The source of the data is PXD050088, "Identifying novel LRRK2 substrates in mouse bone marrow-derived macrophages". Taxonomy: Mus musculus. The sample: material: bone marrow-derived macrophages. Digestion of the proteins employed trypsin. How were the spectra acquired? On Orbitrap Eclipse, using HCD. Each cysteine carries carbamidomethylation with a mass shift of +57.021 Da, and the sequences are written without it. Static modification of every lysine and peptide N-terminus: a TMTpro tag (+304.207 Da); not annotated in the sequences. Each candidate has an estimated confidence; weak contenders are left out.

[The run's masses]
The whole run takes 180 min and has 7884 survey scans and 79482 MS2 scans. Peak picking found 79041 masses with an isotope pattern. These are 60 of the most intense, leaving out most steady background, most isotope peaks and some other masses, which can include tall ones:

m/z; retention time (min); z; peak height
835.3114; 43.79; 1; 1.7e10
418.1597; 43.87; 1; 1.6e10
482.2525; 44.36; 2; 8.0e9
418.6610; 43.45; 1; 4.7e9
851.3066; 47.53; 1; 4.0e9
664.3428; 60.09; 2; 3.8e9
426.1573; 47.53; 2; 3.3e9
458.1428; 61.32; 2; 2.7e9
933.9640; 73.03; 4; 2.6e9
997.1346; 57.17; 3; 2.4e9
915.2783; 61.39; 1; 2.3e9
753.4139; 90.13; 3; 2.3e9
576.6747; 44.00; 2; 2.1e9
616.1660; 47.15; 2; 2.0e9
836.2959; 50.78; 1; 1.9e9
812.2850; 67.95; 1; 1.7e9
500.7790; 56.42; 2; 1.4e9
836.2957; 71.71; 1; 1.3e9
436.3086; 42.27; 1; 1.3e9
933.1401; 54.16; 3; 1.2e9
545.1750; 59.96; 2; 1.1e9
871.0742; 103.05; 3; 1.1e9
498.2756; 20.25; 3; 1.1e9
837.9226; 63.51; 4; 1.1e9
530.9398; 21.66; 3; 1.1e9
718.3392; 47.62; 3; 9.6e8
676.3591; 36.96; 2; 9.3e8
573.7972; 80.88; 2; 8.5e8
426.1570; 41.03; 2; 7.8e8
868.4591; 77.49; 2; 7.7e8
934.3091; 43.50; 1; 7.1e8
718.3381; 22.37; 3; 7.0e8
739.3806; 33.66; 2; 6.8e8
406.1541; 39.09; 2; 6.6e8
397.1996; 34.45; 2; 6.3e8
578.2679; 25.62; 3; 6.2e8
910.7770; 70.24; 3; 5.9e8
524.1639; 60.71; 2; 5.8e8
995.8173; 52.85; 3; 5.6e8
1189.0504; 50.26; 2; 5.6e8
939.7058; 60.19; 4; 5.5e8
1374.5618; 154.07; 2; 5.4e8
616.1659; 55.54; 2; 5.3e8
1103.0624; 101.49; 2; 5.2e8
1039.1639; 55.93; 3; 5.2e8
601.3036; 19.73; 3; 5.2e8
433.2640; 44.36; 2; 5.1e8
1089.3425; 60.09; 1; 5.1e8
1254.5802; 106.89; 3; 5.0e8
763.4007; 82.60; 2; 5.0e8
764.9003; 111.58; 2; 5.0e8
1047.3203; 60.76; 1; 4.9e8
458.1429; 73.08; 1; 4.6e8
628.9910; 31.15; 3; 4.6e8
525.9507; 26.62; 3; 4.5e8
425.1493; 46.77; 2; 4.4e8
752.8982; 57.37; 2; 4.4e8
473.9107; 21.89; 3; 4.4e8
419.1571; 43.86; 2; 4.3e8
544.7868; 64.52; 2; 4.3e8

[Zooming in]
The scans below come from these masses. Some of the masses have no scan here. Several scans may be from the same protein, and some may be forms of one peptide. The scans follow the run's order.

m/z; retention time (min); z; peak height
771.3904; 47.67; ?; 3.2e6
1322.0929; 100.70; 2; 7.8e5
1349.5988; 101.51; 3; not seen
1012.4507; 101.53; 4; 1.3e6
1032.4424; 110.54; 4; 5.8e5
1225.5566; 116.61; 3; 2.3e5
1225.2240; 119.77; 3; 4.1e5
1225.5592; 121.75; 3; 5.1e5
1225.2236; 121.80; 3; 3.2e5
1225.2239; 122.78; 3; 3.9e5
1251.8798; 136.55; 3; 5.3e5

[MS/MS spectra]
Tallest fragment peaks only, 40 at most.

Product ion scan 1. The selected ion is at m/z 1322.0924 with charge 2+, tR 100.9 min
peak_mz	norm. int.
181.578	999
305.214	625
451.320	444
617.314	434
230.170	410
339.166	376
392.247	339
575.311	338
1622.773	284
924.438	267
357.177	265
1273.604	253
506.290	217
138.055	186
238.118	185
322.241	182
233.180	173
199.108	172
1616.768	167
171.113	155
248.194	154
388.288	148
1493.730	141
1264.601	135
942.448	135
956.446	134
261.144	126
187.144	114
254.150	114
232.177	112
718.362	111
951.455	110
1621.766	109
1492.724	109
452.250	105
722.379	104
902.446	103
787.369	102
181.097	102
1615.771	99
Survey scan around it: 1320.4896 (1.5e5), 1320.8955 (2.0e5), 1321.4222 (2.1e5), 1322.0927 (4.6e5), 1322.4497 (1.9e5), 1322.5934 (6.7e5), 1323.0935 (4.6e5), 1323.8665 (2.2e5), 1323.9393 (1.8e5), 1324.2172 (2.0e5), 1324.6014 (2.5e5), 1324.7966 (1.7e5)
Match: SNS[Phospho]FSDEREFSAPSTPTGTLE
Confidence: fairly confident
Alternatives: SNSFS[Phospho]DEREFSAPSTPTGTLE - doubtful
Too few site-determining ions to place the modification firmly.
Protein: AHNAK nucleoprotein (Ahnak, E9Q616)
Annotated peaks, taking the likeliest candidate:
| m/z | ion |
|---|---|
| 305.214 | cleaved tag |
| 617.314 | y6 |
| 392.247 | b1 |
| 575.311 | b3-H3PO4 |
| 924.438 | b6-H3PO4 |
| 357.177 | int APST |
| 506.290 | b2 |
| 1493.730 | y14 13C |
| 261.144 | y2 |
| 718.362 | y7 |
| 1621.766 | y15 |
| 1492.724 | y14 |
| 722.379 | b4-H3PO4 |
| 902.446 | y9 |

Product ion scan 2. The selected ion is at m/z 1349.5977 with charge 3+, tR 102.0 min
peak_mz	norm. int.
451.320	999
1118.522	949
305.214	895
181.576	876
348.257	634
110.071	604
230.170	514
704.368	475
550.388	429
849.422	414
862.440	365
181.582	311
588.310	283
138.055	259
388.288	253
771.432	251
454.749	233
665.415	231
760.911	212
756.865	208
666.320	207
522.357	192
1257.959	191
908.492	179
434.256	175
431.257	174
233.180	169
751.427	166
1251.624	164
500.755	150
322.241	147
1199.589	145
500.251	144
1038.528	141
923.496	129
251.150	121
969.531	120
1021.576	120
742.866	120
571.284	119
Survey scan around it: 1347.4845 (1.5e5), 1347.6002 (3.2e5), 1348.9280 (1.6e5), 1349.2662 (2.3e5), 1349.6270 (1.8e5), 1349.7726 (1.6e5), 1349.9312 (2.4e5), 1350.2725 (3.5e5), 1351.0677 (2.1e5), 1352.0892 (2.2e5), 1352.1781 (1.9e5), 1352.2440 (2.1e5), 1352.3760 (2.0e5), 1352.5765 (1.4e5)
Match: no confident match

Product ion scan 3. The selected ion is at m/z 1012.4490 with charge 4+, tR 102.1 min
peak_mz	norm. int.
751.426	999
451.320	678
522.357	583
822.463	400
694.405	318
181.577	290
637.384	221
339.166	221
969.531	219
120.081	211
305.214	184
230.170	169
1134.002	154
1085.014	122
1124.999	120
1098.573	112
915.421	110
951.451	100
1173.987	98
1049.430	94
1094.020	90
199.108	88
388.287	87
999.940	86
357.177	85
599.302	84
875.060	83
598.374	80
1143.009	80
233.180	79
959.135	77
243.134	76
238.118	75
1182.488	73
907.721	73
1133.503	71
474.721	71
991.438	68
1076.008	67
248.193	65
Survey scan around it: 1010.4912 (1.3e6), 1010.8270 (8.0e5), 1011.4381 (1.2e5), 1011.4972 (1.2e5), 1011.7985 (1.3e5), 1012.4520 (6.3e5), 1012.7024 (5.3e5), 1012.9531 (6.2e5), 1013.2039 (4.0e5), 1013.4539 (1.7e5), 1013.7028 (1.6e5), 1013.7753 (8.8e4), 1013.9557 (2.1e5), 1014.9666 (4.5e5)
Match: HRS[Phospho]NS[Phospho]FSDEREFSAPST[Phospho]PTGTLEFAGGDAK
Confidence: doubtful
Alternatives: HRS[Phospho]NS[Phospho]FS[Phospho]DEREFSAPSTPTGTLEFAGGDAK - doubtful; HRS[Phospho]NS[Phospho]FSDEREFS[Phospho]APSTPTGTLEFAGGDAK - doubtful; HRS[Phospho]NS[Phospho]FSDEREFSAPS[Phospho]TPTGTLEFAGGDAK - doubtful
Too few site-determining ions to place the modification firmly.
Protein: AHNAK nucleoprotein (Ahnak, E9Q616), if the peptide is right
Annotated peaks, taking the likeliest candidate:
| m/z | ion |
|---|---|
| 751.426 | y5 |
| 451.320 | y1 |
| 522.357 | y2 |
| 822.463 | y6 |
| 694.405 | y4 |
| 637.384 | y3 |
| 969.531 | y7 |
| 120.081 | immonium F |
| 305.214 | cleaved tag |
| 1098.573 | y8 |
| 1049.430 | b14-NH3^2 |
| 199.108 | int PT |
| 357.177 | int PTGT |
| 599.302 | int PTGTLE |
| 598.374 | b2 |
| 243.134 | int LE |
| 474.721 | b5-H3PO4^2 |

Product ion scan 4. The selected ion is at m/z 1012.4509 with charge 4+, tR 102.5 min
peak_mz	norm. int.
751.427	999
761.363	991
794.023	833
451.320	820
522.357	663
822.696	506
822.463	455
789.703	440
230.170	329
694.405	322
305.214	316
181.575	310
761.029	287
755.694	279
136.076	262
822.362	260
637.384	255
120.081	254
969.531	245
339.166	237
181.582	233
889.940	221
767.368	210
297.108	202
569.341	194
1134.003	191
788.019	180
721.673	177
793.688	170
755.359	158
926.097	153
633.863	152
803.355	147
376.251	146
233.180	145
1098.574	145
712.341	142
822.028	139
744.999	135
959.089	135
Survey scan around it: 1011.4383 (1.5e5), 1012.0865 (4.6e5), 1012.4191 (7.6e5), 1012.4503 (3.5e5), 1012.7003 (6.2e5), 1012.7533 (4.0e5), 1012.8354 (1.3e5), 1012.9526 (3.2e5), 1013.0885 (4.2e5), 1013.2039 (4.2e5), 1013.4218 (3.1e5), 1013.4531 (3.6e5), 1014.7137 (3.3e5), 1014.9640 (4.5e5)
Match: unknown

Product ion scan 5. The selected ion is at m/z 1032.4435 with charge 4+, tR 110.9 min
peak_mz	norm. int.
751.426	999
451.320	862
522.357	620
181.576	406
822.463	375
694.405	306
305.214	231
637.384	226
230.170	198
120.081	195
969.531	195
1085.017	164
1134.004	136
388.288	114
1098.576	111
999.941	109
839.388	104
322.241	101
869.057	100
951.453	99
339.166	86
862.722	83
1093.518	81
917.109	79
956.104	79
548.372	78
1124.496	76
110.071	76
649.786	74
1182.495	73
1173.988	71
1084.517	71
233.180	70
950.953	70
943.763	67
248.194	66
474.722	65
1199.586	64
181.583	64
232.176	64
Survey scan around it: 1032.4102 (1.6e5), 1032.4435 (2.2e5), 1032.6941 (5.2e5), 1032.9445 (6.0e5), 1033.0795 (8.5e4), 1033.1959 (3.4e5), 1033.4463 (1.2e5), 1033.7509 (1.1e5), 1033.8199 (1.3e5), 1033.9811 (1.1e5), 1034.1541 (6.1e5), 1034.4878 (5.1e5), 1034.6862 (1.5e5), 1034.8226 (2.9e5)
Match: HRS[Phospho]NS[Phospho]FS[Phospho]DEREFSAPST[Phospho]PTGTLEFAGGDAK
Confidence: doubtful
Alternatives: HRS[Phospho]NS[Phospho]FSDEREFS[Phospho]APST[Phospho]PTGTLEFAGGDAK - doubtful; HRS[Phospho]NS[Phospho]FSDEREFSAPS[Phospho]T[Phospho]PTGTLEFAGGDAK - doubtful; HRS[Phospho]NS[Phospho]FS[Phospho]DEREFS[Phospho]APSTPTGTLEFAGGDAK - doubtful
Too few site-determining ions to place the modification firmly.
Protein: AHNAK nucleoprotein (Ahnak, E9Q616), if the peptide is right
Annotated peaks, taking the likeliest candidate:
| m/z | ion |
|---|---|
| 751.426 | y5 |
| 451.320 | y1 |
| 522.357 | y2 |
| 822.463 | y6 |
| 694.405 | y4 |
| 305.214 | cleaved tag |
| 637.384 | y3 |
| 120.081 | immonium F |
| 969.531 | y7 |
| 1098.576 | y8 |
| 110.071 | immonium H |
| 474.722 | b5-H3PO4^2 |

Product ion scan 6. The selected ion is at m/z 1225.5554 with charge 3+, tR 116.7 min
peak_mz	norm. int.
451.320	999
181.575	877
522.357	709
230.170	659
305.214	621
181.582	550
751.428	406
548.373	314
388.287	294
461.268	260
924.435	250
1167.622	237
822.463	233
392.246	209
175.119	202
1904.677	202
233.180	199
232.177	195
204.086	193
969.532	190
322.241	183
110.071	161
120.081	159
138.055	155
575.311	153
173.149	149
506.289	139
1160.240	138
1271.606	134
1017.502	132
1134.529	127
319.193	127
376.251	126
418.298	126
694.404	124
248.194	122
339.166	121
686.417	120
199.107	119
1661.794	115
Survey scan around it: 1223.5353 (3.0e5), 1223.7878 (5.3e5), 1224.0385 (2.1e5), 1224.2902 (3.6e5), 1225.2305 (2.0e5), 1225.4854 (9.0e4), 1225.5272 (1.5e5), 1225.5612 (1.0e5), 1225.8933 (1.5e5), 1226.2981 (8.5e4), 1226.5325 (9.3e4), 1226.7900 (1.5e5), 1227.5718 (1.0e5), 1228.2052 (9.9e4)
Match: SNS[Phospho]FSDEREFSAPST[Phospho]PTGTLEFAGGDAK via the M+1 peak
Confidence: doubtful
Alternatives: SNS[Phospho]FSDEREFSAPS[Phospho]TPTGTLEFAGGDAK via the M+1 peak - doubtful; SNS[Phospho]FSDEREFS[Phospho]APSTPTGTLEFAGGDAK via the M+1 peak - doubtful; SNS[Phospho]FSDEREFSAPSTPTGT[Phospho]LEFAGGDAK via the M+1 peak - doubtful
Too few site-determining ions to place the modification firmly.
Protein: AHNAK nucleoprotein (Ahnak, E9Q616), if the peptide is right
Annotated peaks, taking the likeliest candidate:
| m/z | ion |
|---|---|
| 451.320 | y1 |
| 522.357 | y2 |
| 305.214 | cleaved tag |
| 751.428 | y5 |
| 924.435 | b6-H3PO4 |
| 822.463 | y6 |
| 392.246 | b1 |
| 969.532 | y7 |
| 120.081 | immonium F |
| 575.311 | b3-H3PO4 |
| 506.289 | b2 |
| 319.193 | y3^2 |
| 694.404 | y4 |

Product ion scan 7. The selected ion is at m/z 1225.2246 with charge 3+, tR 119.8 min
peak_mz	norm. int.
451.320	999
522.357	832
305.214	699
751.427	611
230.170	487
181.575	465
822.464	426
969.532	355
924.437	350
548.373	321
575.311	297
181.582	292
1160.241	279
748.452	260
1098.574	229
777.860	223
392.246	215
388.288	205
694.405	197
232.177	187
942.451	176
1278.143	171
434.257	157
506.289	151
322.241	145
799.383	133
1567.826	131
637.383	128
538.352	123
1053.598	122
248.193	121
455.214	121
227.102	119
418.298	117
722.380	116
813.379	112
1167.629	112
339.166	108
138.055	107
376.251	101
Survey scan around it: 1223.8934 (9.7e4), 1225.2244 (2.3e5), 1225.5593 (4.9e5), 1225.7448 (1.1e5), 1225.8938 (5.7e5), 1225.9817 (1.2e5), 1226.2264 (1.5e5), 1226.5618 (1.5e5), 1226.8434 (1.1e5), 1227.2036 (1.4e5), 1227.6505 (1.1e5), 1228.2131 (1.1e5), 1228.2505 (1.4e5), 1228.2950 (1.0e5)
Match: SNSFSDEREFSAPS[Phospho]T[Phospho]PTGTLEFAGGDAK
Confidence: doubtful
Alternatives: SNSFSDEREFS[Phospho]APST[Phospho]PTGTLEFAGGDAK - doubtful; SNS[Phospho]FSDEREFSAPST[Phospho]PTGTLEFAGGDAK - doubtful; SNSFSDEREFS[Phospho]APS[Phospho]TPTGTLEFAGGDAK - doubtful
Too few site-determining ions to place the modification firmly.
Protein: AHNAK nucleoprotein (Ahnak, E9Q616), if the peptide is right
Annotated peaks, taking the likeliest candidate:
| m/z | ion |
|---|---|
| 451.320 | y1 |
| 522.357 | y2 |
| 305.214 | cleaved tag |
| 751.427 | y5 |
| 822.464 | y6 |
| 969.532 | y7 |
| 924.437 | b6-H2O |
| 575.311 | b3-H2O |
| 1098.574 | y8 |
| 392.246 | b1 |
| 694.405 | y4 |
| 942.451 | b6 |
| 506.289 | b2 |
| 1567.826 | y13 |
| 637.383 | y3 |
| 722.380 | b4-H2O |

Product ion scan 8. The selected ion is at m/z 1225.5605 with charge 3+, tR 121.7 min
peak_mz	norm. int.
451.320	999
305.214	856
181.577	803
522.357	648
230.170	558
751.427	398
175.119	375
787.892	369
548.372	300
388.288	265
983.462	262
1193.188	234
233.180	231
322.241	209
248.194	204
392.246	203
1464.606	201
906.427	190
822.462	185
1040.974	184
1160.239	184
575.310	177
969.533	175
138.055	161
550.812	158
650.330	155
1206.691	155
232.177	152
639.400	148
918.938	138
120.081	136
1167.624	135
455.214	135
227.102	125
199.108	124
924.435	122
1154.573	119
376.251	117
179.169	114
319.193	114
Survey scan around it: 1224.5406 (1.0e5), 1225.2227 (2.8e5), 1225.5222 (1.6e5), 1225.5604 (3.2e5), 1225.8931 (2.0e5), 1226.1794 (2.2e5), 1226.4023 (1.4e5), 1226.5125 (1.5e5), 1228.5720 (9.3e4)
Match: SNS[Phospho]FSDEREFSAPST[Phospho]PTGTLEFAGGDAK via the M+1 peak
Confidence: doubtful
Alternatives: SNS[Phospho]FSDEREFSAPS[Phospho]TPTGTLEFAGGDAK via the M+1 peak - doubtful; SNS[Phospho]FSDEREFS[Phospho]APSTPTGTLEFAGGDAK via the M+1 peak - doubtful; SNS[Phospho]FSDEREFSAPSTPTGT[Phospho]LEFAGGDAK via the M+1 peak - doubtful
Too few site-determining ions to place the modification firmly.
Protein: AHNAK nucleoprotein (Ahnak, E9Q616), if the peptide is right
Annotated peaks, taking the likeliest candidate:
| m/z | ion |
|---|---|
| 451.320 | y1 |
| 305.214 | cleaved tag |
| 522.357 | y2 |
| 751.427 | y5 |
| 392.246 | b1 |
| 822.462 | y6 |
| 575.310 | b3-H3PO4 |
| 969.533 | y7 |
| 120.081 | immonium F |
| 924.435 | b6-H3PO4 |
| 319.193 | y3^2 |

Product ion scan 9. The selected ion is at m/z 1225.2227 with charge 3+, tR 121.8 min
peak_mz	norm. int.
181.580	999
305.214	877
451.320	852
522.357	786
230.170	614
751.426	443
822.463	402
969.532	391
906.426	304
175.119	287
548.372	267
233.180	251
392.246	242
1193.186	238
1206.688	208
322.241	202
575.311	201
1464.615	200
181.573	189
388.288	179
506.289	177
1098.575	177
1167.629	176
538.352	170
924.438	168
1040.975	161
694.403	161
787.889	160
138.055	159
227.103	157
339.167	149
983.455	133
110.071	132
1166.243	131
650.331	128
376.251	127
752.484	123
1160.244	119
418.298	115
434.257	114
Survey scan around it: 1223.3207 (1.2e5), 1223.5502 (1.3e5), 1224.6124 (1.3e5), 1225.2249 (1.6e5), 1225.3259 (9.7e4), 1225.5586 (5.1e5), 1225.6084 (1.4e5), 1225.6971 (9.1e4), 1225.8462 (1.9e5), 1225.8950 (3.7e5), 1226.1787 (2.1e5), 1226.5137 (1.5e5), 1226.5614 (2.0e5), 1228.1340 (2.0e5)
Match: SNS[Phospho]FSDEREFSAPST[Phospho]PTGTLEFAGGDAK
Confidence: doubtful
Alternatives: SNS[Phospho]FSDEREFSAPS[Phospho]TPTGTLEFAGGDAK - doubtful; SNS[Phospho]FSDEREFS[Phospho]APSTPTGTLEFAGGDAK - doubtful; SNS[Phospho]FSDEREFSAPSTPT[Phospho]GTLEFAGGDAK - doubtful
Too few site-determining ions to place the modification firmly.
Protein: AHNAK nucleoprotein (Ahnak, E9Q616), if the peptide is right
Annotated peaks, taking the likeliest candidate:
| m/z | ion |
|---|---|
| 305.214 | cleaved tag |
| 451.320 | y1 |
| 522.357 | y2 |
| 751.426 | y5 |
| 822.463 | y6 |
| 969.532 | y7 |
| 392.246 | b1 |
| 575.311 | b3-H3PO4 |
| 506.289 | b2 |
| 1098.575 | y8 |
| 924.438 | b6-H3PO4 |
| 694.403 | y4 |

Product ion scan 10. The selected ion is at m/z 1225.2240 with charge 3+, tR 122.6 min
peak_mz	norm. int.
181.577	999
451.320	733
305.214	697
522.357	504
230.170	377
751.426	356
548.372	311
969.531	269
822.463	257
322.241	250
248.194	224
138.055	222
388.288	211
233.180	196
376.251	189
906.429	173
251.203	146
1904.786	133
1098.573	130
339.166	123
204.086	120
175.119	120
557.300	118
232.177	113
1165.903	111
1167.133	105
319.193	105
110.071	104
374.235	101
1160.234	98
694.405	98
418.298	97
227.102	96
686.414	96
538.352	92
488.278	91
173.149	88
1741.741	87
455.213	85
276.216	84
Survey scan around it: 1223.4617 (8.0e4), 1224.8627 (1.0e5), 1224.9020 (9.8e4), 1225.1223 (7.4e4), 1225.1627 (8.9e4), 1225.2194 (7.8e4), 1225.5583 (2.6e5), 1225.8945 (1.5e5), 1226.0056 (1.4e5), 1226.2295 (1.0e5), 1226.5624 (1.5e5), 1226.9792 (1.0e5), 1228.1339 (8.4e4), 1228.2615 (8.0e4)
Match: S[Phospho]NSFSDEREFSAPST[Phospho]PTGTLEFAGGDAK
Confidence: doubtful
Alternatives: S[Phospho]NSFSDEREFSAPS[Phospho]TPTGTLEFAGGDAK - doubtful; SNS[Phospho]FSDEREFSAPST[Phospho]PTGTLEFAGGDAK - doubtful; S[Phospho]NSFSDEREFSAPSTPT[Phospho]GTLEFAGGDAK - doubtful
Too few site-determining ions to place the modification firmly.
Protein: AHNAK nucleoprotein (Ahnak, E9Q616), if the peptide is right
Annotated peaks, taking the likeliest candidate:
| m/z | ion |
|---|---|
| 451.320 | y1 |
| 305.214 | cleaved tag |
| 522.357 | y2 |
| 751.426 | y5 |
| 969.531 | y7 |
| 822.463 | y6 |
| 1098.573 | y8 |
| 319.193 | y3^2 |
| 694.405 | y4 |
| 488.278 | b2-H3PO4 |
| 1741.741 | b12 |

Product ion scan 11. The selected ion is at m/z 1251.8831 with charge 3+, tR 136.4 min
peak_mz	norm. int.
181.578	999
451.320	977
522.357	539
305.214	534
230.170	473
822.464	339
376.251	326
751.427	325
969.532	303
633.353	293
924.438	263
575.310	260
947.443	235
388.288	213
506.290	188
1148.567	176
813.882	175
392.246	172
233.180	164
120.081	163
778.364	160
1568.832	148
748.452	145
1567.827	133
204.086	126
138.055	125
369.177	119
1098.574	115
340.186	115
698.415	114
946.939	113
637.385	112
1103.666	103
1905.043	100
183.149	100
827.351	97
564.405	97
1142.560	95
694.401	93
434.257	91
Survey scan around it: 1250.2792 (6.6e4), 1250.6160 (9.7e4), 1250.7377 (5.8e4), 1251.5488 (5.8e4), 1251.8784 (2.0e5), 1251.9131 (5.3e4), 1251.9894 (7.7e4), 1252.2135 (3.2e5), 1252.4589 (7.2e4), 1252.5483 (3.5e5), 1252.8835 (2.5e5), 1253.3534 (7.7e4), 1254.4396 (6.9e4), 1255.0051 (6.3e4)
Match: SNS[Phospho]FSDEREFS[Phospho]APST[Phospho]PTGTLEFAGGDAK
Confidence: doubtful
Alternatives: SNS[Phospho]FSDEREFSAPS[Phospho]T[Phospho]PTGTLEFAGGDAK - doubtful; SNS[Phospho]FSDEREFS[Phospho]APS[Phospho]TPTGTLEFAGGDAK - doubtful
Too few site-determining ions to place the modification firmly.
Protein: AHNAK nucleoprotein (Ahnak, E9Q616), if the peptide is right
Annotated peaks, taking the likeliest candidate:
| m/z | ion |
|---|---|
| 451.320 | y1 |
| 522.357 | y2 |
| 305.214 | cleaved tag |
| 822.464 | y6 |
| 751.427 | y5 |
| 969.532 | y7 |
| 924.438 | b6-H3PO4 |
| 575.310 | b3-H3PO4 |
| 506.290 | b2 |
| 392.246 | b1 |
| 120.081 | immonium F |
| 1568.832 | y13 13C |
| 1567.827 | y13 |
| 1098.574 | y8 |
| 637.385 | y3 |
| 694.401 | y4 |

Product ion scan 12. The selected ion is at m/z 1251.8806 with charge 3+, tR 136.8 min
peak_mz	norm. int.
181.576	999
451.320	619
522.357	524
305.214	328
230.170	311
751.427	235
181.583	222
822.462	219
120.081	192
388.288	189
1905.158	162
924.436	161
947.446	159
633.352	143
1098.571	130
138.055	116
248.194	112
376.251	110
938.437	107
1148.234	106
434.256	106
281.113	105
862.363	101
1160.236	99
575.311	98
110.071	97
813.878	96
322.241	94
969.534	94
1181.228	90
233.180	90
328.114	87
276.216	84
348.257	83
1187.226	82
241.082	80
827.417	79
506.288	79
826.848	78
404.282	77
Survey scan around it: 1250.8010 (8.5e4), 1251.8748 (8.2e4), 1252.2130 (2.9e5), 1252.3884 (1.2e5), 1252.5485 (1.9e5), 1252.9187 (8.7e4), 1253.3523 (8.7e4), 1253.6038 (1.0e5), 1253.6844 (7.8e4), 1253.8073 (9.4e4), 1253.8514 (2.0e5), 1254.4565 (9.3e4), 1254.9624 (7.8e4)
Match: SNS[Phospho]FSDEREFS[Phospho]APST[Phospho]PTGTLEFAGGDAK
Confidence: doubtful
Alternatives: SNS[Phospho]FSDEREFS[Phospho]APS[Phospho]TPTGTLEFAGGDAK - doubtful; SNSFS[Phospho]DEREFS[Phospho]APST[Phospho]PTGTLEFAGGDAK - doubtful; SNS[Phospho]FSDEREFS[Phospho]APSTPT[Phospho]GTLEFAGGDAK - doubtful
Too few site-determining ions to place the modification firmly.
Protein: AHNAK nucleoprotein (Ahnak, E9Q616), if the peptide is right
Annotated peaks, taking the likeliest candidate:
| m/z | ion |
|---|---|
| 451.320 | y1 |
| 522.357 | y2 |
| 305.214 | cleaved tag |
| 751.427 | y5 |
| 822.462 | y6 |
| 120.081 | immonium F |
| 924.436 | b6-H3PO4 |
| 1098.571 | y8 |
| 862.363 | b12-H3PO4^2 |
| 575.311 | b3-H3PO4 |
| 969.534 | y7 |
| 506.288 | b2 |
| 826.848 | b11-H3PO4^2 |

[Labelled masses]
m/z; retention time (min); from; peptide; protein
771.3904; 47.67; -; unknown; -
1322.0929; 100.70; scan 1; SNS[Phospho]FSDEREFSAPSTPTGTLE (site uncertain); Ahnak
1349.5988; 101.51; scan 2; unknown; -
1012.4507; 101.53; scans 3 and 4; HRS[Phospho]NS[Phospho]FSDEREFSAPST[Phospho]PTGTLEFAGGDAK (only a guess); Ahnak, if the peptide is right
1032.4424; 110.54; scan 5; HRS[Phospho]NS[Phospho]FS[Phospho]DEREFSAPST[Phospho]PTGTLEFAGGDAK (only a guess); Ahnak, if the peptide is right
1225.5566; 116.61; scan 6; SNS[Phospho]FSDEREFSAPST[Phospho]PTGTLEFAGGDAK via the M+1 peak (only a guess); Ahnak, if the peptide is right
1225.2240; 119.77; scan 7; SNSFSDEREFSAPS[Phospho]T[Phospho]PTGTLEFAGGDAK (only a guess); Ahnak, if the peptide is right
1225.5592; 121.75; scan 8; SNS[Phospho]FSDEREFSAPST[Phospho]PTGTLEFAGGDAK via the M+1 peak (only a guess); Ahnak, if the peptide is right
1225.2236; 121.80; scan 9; SNS[Phospho]FSDEREFSAPST[Phospho]PTGTLEFAGGDAK (only a guess); Ahnak, if the peptide is right
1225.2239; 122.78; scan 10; S[Phospho]NSFSDEREFSAPST[Phospho]PTGTLEFAGGDAK (only a guess); Ahnak, if the peptide is right
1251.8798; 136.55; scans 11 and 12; SNS[Phospho]FSDEREFS[Phospho]APST[Phospho]PTGTLEFAGGDAK (only a guess); Ahnak, if the peptide is right